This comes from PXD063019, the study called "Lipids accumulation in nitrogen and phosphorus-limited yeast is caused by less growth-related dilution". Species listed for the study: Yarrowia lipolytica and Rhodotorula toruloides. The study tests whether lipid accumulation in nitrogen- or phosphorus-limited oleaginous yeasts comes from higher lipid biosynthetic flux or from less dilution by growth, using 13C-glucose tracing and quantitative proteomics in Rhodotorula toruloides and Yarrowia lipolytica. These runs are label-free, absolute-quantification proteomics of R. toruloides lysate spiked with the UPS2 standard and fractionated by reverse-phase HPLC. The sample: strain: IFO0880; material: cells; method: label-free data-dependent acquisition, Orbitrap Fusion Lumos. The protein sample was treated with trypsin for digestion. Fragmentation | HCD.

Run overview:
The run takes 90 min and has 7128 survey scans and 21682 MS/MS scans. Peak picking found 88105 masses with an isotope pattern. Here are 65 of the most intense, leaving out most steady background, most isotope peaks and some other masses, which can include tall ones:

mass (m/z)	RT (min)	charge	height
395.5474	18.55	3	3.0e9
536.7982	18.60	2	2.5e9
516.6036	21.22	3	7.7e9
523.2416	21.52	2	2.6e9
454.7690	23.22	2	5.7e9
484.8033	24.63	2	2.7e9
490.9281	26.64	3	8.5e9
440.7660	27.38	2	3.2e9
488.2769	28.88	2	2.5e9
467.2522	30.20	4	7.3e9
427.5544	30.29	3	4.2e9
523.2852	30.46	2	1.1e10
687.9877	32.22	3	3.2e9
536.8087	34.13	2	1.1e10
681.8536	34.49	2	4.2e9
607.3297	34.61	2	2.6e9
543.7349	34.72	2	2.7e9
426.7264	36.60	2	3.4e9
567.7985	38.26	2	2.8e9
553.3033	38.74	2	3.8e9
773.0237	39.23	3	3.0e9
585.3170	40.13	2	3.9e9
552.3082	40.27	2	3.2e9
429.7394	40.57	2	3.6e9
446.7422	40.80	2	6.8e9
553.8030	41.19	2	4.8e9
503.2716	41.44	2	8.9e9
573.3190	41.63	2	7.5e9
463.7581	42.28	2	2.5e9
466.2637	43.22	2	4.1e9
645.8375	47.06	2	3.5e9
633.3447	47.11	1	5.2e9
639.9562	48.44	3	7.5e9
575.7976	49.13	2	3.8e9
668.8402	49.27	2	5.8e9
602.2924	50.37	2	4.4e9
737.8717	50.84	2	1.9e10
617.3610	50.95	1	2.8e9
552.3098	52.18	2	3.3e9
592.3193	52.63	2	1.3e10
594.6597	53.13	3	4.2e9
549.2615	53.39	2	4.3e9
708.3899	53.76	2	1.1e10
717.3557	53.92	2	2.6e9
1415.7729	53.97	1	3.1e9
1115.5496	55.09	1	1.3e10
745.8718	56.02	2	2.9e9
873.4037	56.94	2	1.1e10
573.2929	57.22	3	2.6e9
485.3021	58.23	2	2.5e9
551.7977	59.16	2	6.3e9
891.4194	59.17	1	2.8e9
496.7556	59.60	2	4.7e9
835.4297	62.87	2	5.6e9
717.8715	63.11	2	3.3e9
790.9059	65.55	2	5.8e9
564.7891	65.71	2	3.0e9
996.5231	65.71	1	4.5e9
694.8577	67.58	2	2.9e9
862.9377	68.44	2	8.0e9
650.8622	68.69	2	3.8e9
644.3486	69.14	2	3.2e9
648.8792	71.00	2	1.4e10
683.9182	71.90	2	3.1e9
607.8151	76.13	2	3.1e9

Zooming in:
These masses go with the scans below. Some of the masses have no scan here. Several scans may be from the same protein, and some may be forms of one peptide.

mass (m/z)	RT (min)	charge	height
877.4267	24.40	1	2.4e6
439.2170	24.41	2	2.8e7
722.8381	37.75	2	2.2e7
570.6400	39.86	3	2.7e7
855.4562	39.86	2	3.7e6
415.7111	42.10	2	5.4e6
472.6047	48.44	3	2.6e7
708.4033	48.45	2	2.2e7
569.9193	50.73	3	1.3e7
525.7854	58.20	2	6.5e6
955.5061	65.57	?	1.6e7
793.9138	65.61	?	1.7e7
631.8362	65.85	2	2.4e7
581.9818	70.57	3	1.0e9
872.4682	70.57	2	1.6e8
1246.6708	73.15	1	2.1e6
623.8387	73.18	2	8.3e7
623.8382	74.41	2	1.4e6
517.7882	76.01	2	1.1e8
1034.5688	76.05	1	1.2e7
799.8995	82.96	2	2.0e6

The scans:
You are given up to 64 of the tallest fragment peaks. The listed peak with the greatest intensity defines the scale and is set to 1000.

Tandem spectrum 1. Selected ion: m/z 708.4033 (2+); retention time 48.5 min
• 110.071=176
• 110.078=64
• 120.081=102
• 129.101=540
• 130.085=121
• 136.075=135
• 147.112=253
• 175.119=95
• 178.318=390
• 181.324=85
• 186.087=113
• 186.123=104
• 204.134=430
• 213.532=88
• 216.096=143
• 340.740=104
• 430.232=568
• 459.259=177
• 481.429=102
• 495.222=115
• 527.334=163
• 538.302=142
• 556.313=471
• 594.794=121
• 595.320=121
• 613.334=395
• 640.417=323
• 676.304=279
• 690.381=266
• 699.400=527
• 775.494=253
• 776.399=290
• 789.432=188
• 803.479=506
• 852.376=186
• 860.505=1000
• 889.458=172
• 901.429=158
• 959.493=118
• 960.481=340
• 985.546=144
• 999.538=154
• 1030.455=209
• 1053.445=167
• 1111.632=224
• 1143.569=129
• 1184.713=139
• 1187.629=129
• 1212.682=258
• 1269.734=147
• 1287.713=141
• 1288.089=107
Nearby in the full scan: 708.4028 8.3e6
Candidates:
* RSGILLYGPPGTGK (99%)
Source protein: Peroxisomal ATPase PEX6 (AAT19DRAFT_10571, A0A2S9ZZ64)
Peak annotations:
860.505,b8
129.101,y1-H2O
699.400,precursor-H2O 2+
803.479,b7
556.313,y6
204.134,y2
613.334,y7
640.417,b6
776.399,y8
1212.682,b12
147.112,y1
1111.632,b11
459.259,y5
527.334,b5
985.546,y10-NH3
538.302,y6-H2O
136.075,immonium Y
595.320,y7-H2O
130.085,y1-NH3
186.123,y2-H2O

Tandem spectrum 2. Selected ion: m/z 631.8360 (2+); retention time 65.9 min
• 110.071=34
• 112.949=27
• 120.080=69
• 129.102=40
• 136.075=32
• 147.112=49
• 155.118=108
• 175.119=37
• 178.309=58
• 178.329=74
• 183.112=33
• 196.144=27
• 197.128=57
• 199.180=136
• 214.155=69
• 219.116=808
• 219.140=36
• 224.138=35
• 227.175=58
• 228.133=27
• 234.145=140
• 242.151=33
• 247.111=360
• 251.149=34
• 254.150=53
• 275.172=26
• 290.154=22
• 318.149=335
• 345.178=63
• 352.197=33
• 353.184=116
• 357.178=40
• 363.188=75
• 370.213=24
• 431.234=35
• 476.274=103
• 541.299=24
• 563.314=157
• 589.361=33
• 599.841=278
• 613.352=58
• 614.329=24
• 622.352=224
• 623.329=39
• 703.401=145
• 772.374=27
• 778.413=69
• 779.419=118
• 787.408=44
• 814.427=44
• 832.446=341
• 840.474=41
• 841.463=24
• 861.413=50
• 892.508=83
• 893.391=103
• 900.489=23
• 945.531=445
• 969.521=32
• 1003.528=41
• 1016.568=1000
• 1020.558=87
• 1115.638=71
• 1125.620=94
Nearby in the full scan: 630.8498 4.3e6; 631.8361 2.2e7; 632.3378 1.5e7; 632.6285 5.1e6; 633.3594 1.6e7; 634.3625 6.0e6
Candidates:
* M[Oxidation]VALENILESK (99%)
Source protein: BY PROTMAP: gi|472587754|gb|EMS25250.1| plasma membrane protein [Rhodosporidium toruloides NP11] gi|647398814|emb|CDR43048.1| RHTO0S07e07294g1_1 [Rhodosporidium toruloides] (FGENESH: predicted gene_7.234, A0A0K3CGC3)
Peak annotations:
1016.568,y9
219.116,a2
945.531,y8
247.111,b2
832.446,y7
318.149,b3
599.841,precursor-CH4SO 2+
703.401,y6
234.145,y2
199.180,internal IL-CO
476.274,y4
363.188,y3
1115.638,y10
345.178,y3-H2O
227.175,internal IL
254.150,b3-CH4SO
147.112,y1
787.408,b7
814.427,y7-H2O
129.102,y1-H2O
357.178,internal LEN
623.329,precursor-NH3 2+
431.234,b4
589.361,y5
183.112,b2-CH4SO
228.133,internal NI
900.489,b8
290.154,a3

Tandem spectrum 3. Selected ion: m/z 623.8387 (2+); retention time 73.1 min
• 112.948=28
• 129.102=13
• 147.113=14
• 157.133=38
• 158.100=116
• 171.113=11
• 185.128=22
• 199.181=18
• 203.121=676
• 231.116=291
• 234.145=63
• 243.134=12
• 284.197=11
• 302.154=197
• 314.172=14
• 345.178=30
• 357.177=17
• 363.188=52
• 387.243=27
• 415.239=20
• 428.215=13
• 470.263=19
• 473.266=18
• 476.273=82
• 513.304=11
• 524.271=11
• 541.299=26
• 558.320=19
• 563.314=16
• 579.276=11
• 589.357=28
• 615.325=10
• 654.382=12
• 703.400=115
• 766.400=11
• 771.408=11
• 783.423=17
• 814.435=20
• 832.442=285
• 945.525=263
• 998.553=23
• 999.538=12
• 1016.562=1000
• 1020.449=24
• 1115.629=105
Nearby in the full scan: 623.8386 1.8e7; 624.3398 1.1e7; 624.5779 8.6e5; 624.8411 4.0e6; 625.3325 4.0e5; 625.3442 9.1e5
Compared with scan 2, this peptide measures about 15.99 Da lighter. The peaks in common include that scan's y3, y4, y5, y6, y7, y8, y9 and y10. Shifted by that mass: that scan's b2 to 231.116, b3 to 302.154, b4 to 415.239, b7 to 771.408.
Candidates:
* MVALENILESK (99%)
Source protein: BY PROTMAP: gi|472587754|gb|EMS25250.1| plasma membrane protein [Rhodosporidium toruloides NP11] gi|647398814|emb|CDR43048.1| RHTO0S07e07294g1_1 [Rhodosporidium toruloides] (FGENESH: predicted gene_7.234, A0A0K3CGC3)
Peak annotations:
1016.562,y9
203.121,a2
231.116,b2
832.442,y7
945.525,y8
302.154,b3
703.400,y6
1115.629,y10
476.273,y4
234.145,y2
363.188,y3
157.133,internal AL-CO
345.178,y3-H2O
589.357,y5
387.243,a4
998.553,y9-H2O
185.128,internal AL
814.435,y7-H2O
415.239,b4
470.263,internal LENI
558.320,y10 2+
473.266,y8 2+
357.177,internal LEN
314.172,internal ALE
147.113,y1
428.215,internal ALEN
129.102,y1-H2O
243.134,internal LE
999.538,y9-NH3
771.408,b7
171.113,internal VA
284.197,internal VAL
615.325,precursor-NH3 2+

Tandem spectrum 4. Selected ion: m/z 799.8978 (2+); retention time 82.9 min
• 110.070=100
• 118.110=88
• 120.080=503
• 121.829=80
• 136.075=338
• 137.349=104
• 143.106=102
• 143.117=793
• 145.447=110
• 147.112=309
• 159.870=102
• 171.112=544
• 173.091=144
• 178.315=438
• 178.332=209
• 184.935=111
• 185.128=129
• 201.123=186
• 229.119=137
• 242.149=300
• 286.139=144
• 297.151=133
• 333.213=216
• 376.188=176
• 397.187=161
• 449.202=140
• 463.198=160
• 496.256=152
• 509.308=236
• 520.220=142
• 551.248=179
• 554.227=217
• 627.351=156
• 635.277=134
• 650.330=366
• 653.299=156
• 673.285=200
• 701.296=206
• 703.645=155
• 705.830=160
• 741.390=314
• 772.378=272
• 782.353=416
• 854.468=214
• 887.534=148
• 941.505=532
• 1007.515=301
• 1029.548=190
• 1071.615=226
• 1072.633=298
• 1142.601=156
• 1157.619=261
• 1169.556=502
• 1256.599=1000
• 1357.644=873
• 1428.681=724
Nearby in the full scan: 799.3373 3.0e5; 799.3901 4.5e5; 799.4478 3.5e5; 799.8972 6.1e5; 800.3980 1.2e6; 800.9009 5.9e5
Candidates:
* AVATSC[Nethylmaleimide]SLNFFSVK (99%)
Source protein: Peroxisomal ATPase PEX6 (AAT19DRAFT_10571, A0A2S9ZZ64)
Peak annotations:
1256.599,y10
1357.644,y11
143.117,a2
1428.681,y12
171.112,b2
941.505,y8
120.080,immonium F
1169.556,y9
741.390,y6
147.112,y1
242.149,b3
333.213,y3
854.468,y7
201.123,internal SL
705.830,y12-H2O 2+
627.351,y5
173.091,internal AT

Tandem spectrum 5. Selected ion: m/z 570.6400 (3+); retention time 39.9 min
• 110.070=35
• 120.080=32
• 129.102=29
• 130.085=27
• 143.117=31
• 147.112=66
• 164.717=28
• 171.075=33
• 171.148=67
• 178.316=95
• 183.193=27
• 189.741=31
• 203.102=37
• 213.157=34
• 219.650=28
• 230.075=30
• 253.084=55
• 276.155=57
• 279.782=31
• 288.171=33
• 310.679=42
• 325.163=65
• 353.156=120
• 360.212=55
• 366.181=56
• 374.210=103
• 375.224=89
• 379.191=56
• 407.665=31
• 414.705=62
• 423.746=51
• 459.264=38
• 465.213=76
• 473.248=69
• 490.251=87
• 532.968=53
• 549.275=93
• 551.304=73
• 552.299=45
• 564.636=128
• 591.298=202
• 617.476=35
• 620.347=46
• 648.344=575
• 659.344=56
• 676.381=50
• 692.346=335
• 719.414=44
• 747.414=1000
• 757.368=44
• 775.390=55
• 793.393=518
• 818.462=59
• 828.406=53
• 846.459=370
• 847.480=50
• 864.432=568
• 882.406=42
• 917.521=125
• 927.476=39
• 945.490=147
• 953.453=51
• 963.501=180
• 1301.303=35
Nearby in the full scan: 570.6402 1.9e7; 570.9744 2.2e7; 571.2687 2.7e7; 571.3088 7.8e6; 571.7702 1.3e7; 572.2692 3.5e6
Candidates:
* ASGHPVVVVATTTDVEK (99%)
Source protein: Peroxisomal ATPase PEX6 (AAT19DRAFT_10571, A0A2S9ZZ64)
Peak annotations:
747.414,b8
648.344,b7
864.432,y8
793.393,y7
692.346,y6
591.298,y5
963.501,y9
945.490,y9-H2O
564.636,precursor-H2O 3+
917.521,b10
353.156,b4
374.210,b8 2+
549.275,b6
375.224,y3
490.251,y4
551.304,b12-H2O 2+
473.248,y9-H2O 2+
147.112,y1
325.163,a4
276.155,y2
659.344,b14-H2O 2+
775.390,y7-H2O
423.746,b9 2+
620.347,a7
459.264,b10 2+
203.102,internal TT
110.070,immonium H
129.102,y1-H2O
130.085,y1-NH3

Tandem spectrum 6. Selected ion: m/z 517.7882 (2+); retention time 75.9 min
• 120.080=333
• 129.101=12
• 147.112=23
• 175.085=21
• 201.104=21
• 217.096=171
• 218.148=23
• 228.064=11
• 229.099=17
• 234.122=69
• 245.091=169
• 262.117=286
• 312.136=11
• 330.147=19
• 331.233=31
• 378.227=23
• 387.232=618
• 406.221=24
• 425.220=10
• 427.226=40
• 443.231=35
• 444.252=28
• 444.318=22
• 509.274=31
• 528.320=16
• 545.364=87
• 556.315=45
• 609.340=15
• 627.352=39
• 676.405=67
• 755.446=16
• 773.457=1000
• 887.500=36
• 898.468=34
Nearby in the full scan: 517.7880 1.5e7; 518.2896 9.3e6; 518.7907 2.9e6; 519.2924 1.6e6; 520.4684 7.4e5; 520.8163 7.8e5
Candidates:
* FNPMTLLAK (99%)
Source protein: BY PROTMAP: gi|472587754|gb|EMS25250.1| plasma membrane protein [Rhodosporidium toruloides NP11] gi|647398814|emb|CDR43048.1| RHTO0S07e07294g1_1 [Rhodosporidium toruloides] (FGENESH: predicted gene_7.234, A0A0K3CGC3)
Peak annotations:
773.457,y7
387.232,y7 2+
120.080,immonium F
262.117,b2
245.091,b2-NH3
545.364,y5
234.122,a2
676.405,y6
556.315,internal PMTLL
627.352,internal PMTLLA
887.500,y8
443.231,internal PMTL
509.274,precursor-NH3 2+
331.233,y3
444.252,y8 2+
147.112,y1
378.227,y7-H2O 2+
218.148,y2
444.318,y4
201.104,internal PM-CO
330.147,internal PMT
229.099,internal PM
755.446,y7-H2O
129.101,y1-H2O
312.136,internal PMT-H2O

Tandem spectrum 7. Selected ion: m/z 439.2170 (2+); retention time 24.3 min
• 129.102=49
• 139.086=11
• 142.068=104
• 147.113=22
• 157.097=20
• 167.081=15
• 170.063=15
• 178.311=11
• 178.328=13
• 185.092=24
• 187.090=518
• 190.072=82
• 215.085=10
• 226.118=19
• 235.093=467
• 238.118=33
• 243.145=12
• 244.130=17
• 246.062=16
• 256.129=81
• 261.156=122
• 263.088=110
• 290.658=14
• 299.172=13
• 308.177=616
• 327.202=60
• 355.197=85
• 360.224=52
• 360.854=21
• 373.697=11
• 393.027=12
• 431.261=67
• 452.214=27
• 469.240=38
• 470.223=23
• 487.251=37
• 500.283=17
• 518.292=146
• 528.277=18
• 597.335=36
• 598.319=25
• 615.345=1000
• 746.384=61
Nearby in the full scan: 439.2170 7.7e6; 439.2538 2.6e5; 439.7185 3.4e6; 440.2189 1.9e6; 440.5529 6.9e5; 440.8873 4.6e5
Candidates:
* MMPSAVNK (99%)
Source protein: BY PROTMAP: gi|472587754|gb|EMS25250.1| plasma membrane protein [Rhodosporidium toruloides NP11] gi|647398814|emb|CDR43048.1| RHTO0S07e07294g1_1 [Rhodosporidium toruloides] (FGENESH: predicted gene_7.234, A0A0K3CGC3)
Peak annotations:
615.345,y6
308.177,y6 2+
235.093,a2
518.292,y5
261.156,y2
263.088,b2
355.197,internal PSAV
256.129,internal PSA
431.261,y4
746.384,y7
360.224,y3
129.102,y1-H2O
469.240,internal PSAVN
597.335,y6-H2O
238.118,internal PSA-H2O
598.319,y6-NH3
185.092,internal PS
147.113,y1
157.097,internal PS-CO
500.283,y5-H2O
244.130,y2-NH3
167.081,internal PS-H2O
299.172,y6-H2O 2+
243.145,y2-H2O
373.697,y7 2+

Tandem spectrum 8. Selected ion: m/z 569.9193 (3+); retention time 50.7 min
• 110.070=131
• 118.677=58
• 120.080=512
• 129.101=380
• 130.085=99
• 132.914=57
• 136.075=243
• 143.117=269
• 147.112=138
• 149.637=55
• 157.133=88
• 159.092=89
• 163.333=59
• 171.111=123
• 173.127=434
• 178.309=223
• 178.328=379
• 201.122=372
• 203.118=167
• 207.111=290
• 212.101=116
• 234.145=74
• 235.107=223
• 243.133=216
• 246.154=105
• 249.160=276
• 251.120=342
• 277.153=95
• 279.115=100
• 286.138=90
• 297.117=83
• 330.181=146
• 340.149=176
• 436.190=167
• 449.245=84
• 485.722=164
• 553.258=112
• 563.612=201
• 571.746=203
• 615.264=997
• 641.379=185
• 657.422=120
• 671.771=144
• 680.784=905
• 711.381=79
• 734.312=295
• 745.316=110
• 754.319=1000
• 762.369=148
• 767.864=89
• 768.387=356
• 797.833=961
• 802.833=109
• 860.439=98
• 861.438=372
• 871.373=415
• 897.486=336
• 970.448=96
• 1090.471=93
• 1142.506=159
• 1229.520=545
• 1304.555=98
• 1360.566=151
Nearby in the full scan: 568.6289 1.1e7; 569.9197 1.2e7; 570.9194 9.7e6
Candidates:
* ISFMSGDVHC[Nethylmaleimide]SANSK (99%)
Source protein: BY PROTMAP: gi|472587754|gb|EMS25250.1| plasma membrane protein [Rhodosporidium toruloides NP11] gi|647398814|emb|CDR43048.1| RHTO0S07e07294g1_1 [Rhodosporidium toruloides] (FGENESH: predicted gene_7.234, A0A0K3CGC3)
Peak annotations:
754.319,y13 2+
615.264,y11 2+
797.833,y14 2+
680.784,b12 2+
1229.520,y11
120.080,immonium F
173.127,a2
871.373,y7
129.101,y1-H2O
201.122,b2
251.120,internal FM-CO
734.312,y6
207.111,internal SF-CO
235.107,internal SF
571.746,y10 2+
436.190,y7 2+
485.722,y8 2+
1360.566,b12
330.181,b3-H2O
147.112,y1
110.070,immonium H
745.316,y13-H2O 2+
279.115,internal FM
130.085,y1-NH3
970.448,y8
234.145,y2

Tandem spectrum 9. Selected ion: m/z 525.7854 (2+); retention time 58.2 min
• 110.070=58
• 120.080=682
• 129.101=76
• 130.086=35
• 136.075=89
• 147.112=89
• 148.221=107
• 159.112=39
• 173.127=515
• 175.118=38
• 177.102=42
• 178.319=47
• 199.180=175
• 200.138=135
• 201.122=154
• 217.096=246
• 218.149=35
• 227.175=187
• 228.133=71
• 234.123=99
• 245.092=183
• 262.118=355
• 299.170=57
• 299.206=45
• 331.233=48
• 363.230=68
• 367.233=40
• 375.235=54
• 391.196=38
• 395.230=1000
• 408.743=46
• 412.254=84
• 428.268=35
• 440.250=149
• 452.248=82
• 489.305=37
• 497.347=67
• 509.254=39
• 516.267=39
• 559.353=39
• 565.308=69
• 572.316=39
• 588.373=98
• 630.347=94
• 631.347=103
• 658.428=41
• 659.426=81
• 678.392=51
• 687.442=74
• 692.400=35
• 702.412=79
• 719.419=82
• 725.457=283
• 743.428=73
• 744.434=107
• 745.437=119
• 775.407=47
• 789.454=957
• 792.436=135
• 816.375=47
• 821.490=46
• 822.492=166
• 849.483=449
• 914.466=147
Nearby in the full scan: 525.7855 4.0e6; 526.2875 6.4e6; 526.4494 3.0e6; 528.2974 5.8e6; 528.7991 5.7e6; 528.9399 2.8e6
Against scan 6, the neutral mass is about 15.99 Da heavier. The peaks in common include that scan's b2, y1, y2 and y3. Shifted by that mass, divided by the ion's charge: scan 6's y6 to 692.400, y7 to 789.454, y7 2+ to 395.230, y8 2+ to 452.248.
Candidates:
* FNPM[Oxidation]TLLAK (99%)
Source protein: BY PROTMAP: gi|472587754|gb|EMS25250.1| plasma membrane protein [Rhodosporidium toruloides NP11] gi|647398814|emb|CDR43048.1| RHTO0S07e07294g1_1 [Rhodosporidium toruloides] (FGENESH: predicted gene_7.234, A0A0K3CGC3)
Peak annotations:
395.230,y7 2+
789.454,y7
120.080,immonium F
262.118,b2
725.457,y7-CH4SO
227.175,internal LL
245.092,b2-NH3
199.180,internal LL-CO
201.122,y2-NH3
200.138,y2-H2O
234.123,a2
147.112,y1
452.248,y8 2+
129.101,y1-H2O
363.230,y7-CH4SO 2+
331.233,y3
130.086,y1-NH3
692.400,y6
218.149,y2
Probable co-eluting peptide: NLYVIAVTR, 2+, precursor 524.81. Ions: y1 175.118, b2 228.133, y3 375.235, b3 391.196, y5 559.353, y7 821.490

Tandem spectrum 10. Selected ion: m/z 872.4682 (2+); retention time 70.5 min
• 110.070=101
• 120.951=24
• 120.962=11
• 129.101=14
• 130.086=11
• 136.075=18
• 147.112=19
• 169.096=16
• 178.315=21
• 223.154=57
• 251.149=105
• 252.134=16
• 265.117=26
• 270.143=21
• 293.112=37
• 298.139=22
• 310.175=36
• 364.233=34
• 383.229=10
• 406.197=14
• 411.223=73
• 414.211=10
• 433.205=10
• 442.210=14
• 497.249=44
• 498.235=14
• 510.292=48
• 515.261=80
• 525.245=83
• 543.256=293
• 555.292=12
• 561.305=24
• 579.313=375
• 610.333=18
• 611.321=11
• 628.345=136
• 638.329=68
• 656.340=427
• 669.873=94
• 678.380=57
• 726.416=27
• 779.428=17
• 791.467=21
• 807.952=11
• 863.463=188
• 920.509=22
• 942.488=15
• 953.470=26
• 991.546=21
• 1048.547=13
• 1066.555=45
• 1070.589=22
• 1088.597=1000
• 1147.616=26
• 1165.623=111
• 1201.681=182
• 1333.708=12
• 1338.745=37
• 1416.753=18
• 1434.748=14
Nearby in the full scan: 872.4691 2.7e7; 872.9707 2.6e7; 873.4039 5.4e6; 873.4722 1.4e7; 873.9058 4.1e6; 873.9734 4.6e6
Candidates:
* EYLHLPAEIVPATYK (99%)
Source protein: BY PROTMAP: gi|472588454|gb|EMS25926.1| 40S ribosomal protein s10 [Rhodosporidium toruloides NP11] gi|647396246|emb|CDR38270.1| RHTO0S03e07228g1_1 [Rhodosporidium toruloides] (FGENESH: predicted gene_1.568, A0A0K3C7U8)
Peak annotations:
1088.597,y10
656.340,b5
579.313,y5
543.256,b4
863.463,precursor-H2O 2+
1201.681,y11
628.345,a5
1165.623,b10
251.149,internal LH
110.070,immonium H
669.873,y12 2+
525.245,b4-H2O
515.261,a4
411.223,y3
638.329,b5-H2O
678.380,y6
223.154,internal LH-CO
510.292,internal PAEIV
1066.555,b9
1338.745,y12
293.112,b2
310.175,y2
364.233,internal LHL
726.416,y13 2+
1147.616,b10-H2O
265.117,a2
953.470,b8
561.305,y5-H2O
298.139,internal PAE
1070.589,y10-H2O
920.509,y8
270.143,internal PAT
791.467,y7
991.546,y9
147.112,y1
1416.753,b13-H2O
136.075,immonium Y
252.134,internal PAT-H2O
169.096,internal PA
1434.748,b13
129.101,y1-H2O
406.197,b3
1048.547,b9-H2O
1333.708,b12
130.086,y1-NH3
807.952,y14 2+
433.205,internal PATY
414.211,internal YLH

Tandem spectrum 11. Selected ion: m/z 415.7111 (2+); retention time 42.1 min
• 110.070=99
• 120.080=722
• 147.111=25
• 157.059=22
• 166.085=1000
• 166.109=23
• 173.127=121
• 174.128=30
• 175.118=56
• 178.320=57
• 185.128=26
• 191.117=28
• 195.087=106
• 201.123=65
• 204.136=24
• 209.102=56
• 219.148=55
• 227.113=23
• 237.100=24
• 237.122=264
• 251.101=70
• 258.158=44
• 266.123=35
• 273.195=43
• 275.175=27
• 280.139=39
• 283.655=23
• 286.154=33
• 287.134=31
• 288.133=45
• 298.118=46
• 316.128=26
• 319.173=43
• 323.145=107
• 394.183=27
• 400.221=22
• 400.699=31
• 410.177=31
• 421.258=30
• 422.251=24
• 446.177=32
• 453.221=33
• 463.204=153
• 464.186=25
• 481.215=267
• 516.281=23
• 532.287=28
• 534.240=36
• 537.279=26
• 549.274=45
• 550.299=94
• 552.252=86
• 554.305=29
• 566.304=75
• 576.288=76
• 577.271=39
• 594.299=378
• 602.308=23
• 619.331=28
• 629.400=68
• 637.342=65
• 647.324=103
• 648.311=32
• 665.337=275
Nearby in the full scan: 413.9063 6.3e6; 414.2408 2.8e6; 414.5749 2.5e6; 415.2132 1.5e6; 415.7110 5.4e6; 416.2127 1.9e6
Candidates:
* GHQSALAF (99%)
Source protein: purine-nucleoside phosphorylase (AAT19DRAFT_16276, A0A2T0A691)
Peak annotations:
166.085,y1
120.080,immonium F
594.299,b6
665.337,b7
481.215,b5
237.122,y2
463.204,b5-H2O
323.145,b3
195.087,b2
647.324,b7-H2O
110.070,immonium H
576.288,b6-H2O
566.304,a6
637.342,a7
577.271,b6-NH3
266.123,internal HQ
453.221,a5
648.311,b7-NH3
287.134,internal QSA
410.177,b4
185.128,internal AL
464.186,b5-NH3

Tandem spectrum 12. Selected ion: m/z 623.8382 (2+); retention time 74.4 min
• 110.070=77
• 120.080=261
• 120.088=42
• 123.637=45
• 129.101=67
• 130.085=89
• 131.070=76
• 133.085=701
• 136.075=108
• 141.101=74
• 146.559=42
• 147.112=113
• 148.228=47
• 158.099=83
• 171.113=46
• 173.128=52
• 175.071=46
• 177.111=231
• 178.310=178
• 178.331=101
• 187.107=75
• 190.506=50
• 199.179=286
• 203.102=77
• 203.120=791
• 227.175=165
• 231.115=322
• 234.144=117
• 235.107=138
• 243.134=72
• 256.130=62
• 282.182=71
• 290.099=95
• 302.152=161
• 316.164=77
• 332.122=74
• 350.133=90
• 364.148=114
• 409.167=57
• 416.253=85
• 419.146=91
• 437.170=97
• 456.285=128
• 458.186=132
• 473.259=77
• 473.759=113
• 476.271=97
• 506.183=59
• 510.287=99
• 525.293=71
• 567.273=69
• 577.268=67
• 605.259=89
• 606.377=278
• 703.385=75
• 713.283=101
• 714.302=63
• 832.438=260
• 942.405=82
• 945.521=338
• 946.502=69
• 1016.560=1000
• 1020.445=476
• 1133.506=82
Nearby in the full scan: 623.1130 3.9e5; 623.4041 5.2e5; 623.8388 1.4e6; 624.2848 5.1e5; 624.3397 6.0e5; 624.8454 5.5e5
Same precursor as scan 3. Shared peaks include scan 3's y1, y2, y4, y6, y7, y8, y8 2+ and y9.
Candidates:
* MVALENILESK (99%)
Source protein: BY PROTMAP: gi|472587754|gb|EMS25250.1| plasma membrane protein [Rhodosporidium toruloides NP11] gi|647398814|emb|CDR43048.1| RHTO0S07e07294g1_1 [Rhodosporidium toruloides] (FGENESH: predicted gene_7.234, A0A0K3CGC3)
Peak annotations:
1016.560,y9
203.120,a2
945.521,y8
231.115,b2
832.438,y7
302.152,b3
234.144,y2
147.112,y1
476.271,y4
130.085,y1-NH3
473.259,y8 2+
703.385,y6
129.101,y1-H2O

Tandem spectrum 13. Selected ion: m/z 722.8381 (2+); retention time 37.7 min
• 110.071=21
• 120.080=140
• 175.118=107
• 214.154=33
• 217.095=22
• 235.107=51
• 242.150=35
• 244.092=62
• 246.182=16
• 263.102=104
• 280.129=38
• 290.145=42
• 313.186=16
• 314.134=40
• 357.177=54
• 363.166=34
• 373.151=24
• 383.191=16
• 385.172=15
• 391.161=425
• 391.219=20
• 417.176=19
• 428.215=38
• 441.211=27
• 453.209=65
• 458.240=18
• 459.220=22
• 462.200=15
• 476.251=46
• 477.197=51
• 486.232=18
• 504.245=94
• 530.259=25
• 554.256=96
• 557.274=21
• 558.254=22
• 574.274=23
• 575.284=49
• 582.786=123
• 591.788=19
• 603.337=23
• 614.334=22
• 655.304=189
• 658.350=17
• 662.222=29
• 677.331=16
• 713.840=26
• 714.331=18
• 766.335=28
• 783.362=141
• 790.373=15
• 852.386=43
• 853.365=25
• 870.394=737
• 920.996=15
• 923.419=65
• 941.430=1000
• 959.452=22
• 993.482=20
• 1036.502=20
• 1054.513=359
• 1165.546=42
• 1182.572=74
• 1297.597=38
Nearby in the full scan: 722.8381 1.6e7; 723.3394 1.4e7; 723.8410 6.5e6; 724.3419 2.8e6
Candidates:
* FDQLASQTTYDR (99%)
Source protein: BY PROTMAP: gi|472587754|gb|EMS25250.1| plasma membrane protein [Rhodosporidium toruloides NP11] gi|647398814|emb|CDR43048.1| RHTO0S07e07294g1_1 [Rhodosporidium toruloides] (FGENESH: predicted gene_7.234, A0A0K3CGC3)
Peak annotations:
941.430,y8
870.394,y7
391.161,b3
1054.513,y9
655.304,y5
783.362,y6
120.080,immonium F
582.786,y10-H2O 2+
175.118,y1
263.102,b2
554.256,y4
504.245,b4
1182.572,y10
453.209,y3
923.419,y8-H2O
244.092,internal DQ
357.177,internal DQL
235.107,a2
575.284,b5
476.251,a4
852.386,y7-H2O
290.145,y2
1165.546,y10-NH3
1297.597,y11
428.215,internal DQLA
242.150,internal QL
363.166,a3
214.154,internal QL-CO
766.335,y6-NH3
853.365,y7-NH3
373.151,b3-H2O
558.254,b5-NH3
557.274,b5-H2O
1036.502,y9-H2O
591.788,y10 2+
486.232,b4-H2O
714.331,precursor-NH3 2+
313.186,internal QLA
790.373,b7

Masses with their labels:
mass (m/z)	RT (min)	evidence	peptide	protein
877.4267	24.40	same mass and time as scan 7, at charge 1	MMPSAVNK	BY PROTMAP: gi|472587754|gb|EMS25250.1| plasma membrane protein [Rhodosporidium toruloides NP11] gi|647398814|emb|CDR43048.1| RHTO0S07e07294g1_1 [Rhodosporidium toruloides] (A0A0K3CGC3)
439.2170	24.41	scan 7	MMPSAVNK	BY PROTMAP: gi|472587754|gb|EMS25250.1| plasma membrane protein [Rhodosporidium toruloides NP11] gi|647398814|emb|CDR43048.1| RHTO0S07e07294g1_1 [Rhodosporidium toruloides] (A0A0K3CGC3)
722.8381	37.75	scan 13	FDQLASQTTYDR	BY PROTMAP: gi|472587754|gb|EMS25250.1| plasma membrane protein [Rhodosporidium toruloides NP11] gi|647398814|emb|CDR43048.1| RHTO0S07e07294g1_1 [Rhodosporidium toruloides] (A0A0K3CGC3)
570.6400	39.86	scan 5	ASGHPVVVVATTTDVEK	Peroxisomal ATPase PEX6 (A0A2S9ZZ64)
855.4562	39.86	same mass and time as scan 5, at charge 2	ASGHPVVVVATTTDVEK	Peroxisomal ATPase PEX6 (A0A2S9ZZ64)
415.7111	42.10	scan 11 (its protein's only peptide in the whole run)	GHQSALAF	purine-nucleoside phosphorylase (A0A2T0A691) (rests on one peptide)
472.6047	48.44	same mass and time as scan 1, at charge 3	RSGILLYGPPGTGK	Peroxisomal ATPase PEX6 (A0A2S9ZZ64)
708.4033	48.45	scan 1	RSGILLYGPPGTGK	Peroxisomal ATPase PEX6 (A0A2S9ZZ64)
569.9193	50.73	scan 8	ISFMSGDVHC[Nethylmaleimide]SANSK	BY PROTMAP: gi|472587754|gb|EMS25250.1| plasma membrane protein [Rhodosporidium toruloides NP11] gi|647398814|emb|CDR43048.1| RHTO0S07e07294g1_1 [Rhodosporidium toruloides] (A0A0K3CGC3)
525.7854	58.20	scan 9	FNPM[Oxidation]TLLAK	BY PROTMAP: gi|472587754|gb|EMS25250.1| plasma membrane protein [Rhodosporidium toruloides NP11] gi|647398814|emb|CDR43048.1| RHTO0S07e07294g1_1 [Rhodosporidium toruloides] (A0A0K3CGC3)
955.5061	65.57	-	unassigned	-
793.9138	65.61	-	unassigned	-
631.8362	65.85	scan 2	M[Oxidation]VALENILESK	BY PROTMAP: gi|472587754|gb|EMS25250.1| plasma membrane protein [Rhodosporidium toruloides NP11] gi|647398814|emb|CDR43048.1| RHTO0S07e07294g1_1 [Rhodosporidium toruloides] (A0A0K3CGC3)
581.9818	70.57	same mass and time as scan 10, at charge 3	EYLHLPAEIVPATYK	BY PROTMAP: gi|472588454|gb|EMS25926.1| 40S ribosomal protein s10 [Rhodosporidium toruloides NP11] gi|647396246|emb|CDR38270.1| RHTO0S03e07228g1_1 [Rhodosporidium toruloides] (A0A0K3C7U8)
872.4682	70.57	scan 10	EYLHLPAEIVPATYK	BY PROTMAP: gi|472588454|gb|EMS25926.1| 40S ribosomal protein s10 [Rhodosporidium toruloides NP11] gi|647396246|emb|CDR38270.1| RHTO0S03e07228g1_1 [Rhodosporidium toruloides] (A0A0K3C7U8)
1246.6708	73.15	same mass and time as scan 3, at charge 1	MVALENILESK	BY PROTMAP: gi|472587754|gb|EMS25250.1| plasma membrane protein [Rhodosporidium toruloides NP11] gi|647398814|emb|CDR43048.1| RHTO0S07e07294g1_1 [Rhodosporidium toruloides] (A0A0K3CGC3)
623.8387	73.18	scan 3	MVALENILESK	BY PROTMAP: gi|472587754|gb|EMS25250.1| plasma membrane protein [Rhodosporidium toruloides NP11] gi|647398814|emb|CDR43048.1| RHTO0S07e07294g1_1 [Rhodosporidium toruloides] (A0A0K3CGC3)
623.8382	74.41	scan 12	MVALENILESK	BY PROTMAP: gi|472587754|gb|EMS25250.1| plasma membrane protein [Rhodosporidium toruloides NP11] gi|647398814|emb|CDR43048.1| RHTO0S07e07294g1_1 [Rhodosporidium toruloides] (A0A0K3CGC3)
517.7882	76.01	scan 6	FNPMTLLAK	BY PROTMAP: gi|472587754|gb|EMS25250.1| plasma membrane protein [Rhodosporidium toruloides NP11] gi|647398814|emb|CDR43048.1| RHTO0S07e07294g1_1 [Rhodosporidium toruloides] (A0A0K3CGC3)
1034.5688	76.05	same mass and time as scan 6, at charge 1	FNPMTLLAK	BY PROTMAP: gi|472587754|gb|EMS25250.1| plasma membrane protein [Rhodosporidium toruloides NP11] gi|647398814|emb|CDR43048.1| RHTO0S07e07294g1_1 [Rhodosporidium toruloides] (A0A0K3CGC3)
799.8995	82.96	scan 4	AVATSC[Nethylmaleimide]SLNFFSVK	Peroxisomal ATPase PEX6 (A0A2S9ZZ64)

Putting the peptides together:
- Scans 1, 4 and 5: 3 peptides of Peroxisomal ATPase PEX6 (AAT19DRAFT_10571, A0A2S9ZZ64). These scans cover residues 705-721, 883-896 and 902-915 of its 1243 residues.
- Scans 2, 3, 6, 7, 8, 9, 12 and 13: 5 peptides of BY PROTMAP: gi|472587754|gb|EMS25250.1| plasma membrane protein [Rhodosporidium toruloides NP11] gi|647398814|emb|CDR43048.1| RHTO0S07e07294g1_1 [Rhodosporidium toruloides] (FGENESH: predicted gene_7.234, A0A0K3CGC3). These scans cover residues 454-465, 493-512, 515-522 and 564-578 of its 698 residues.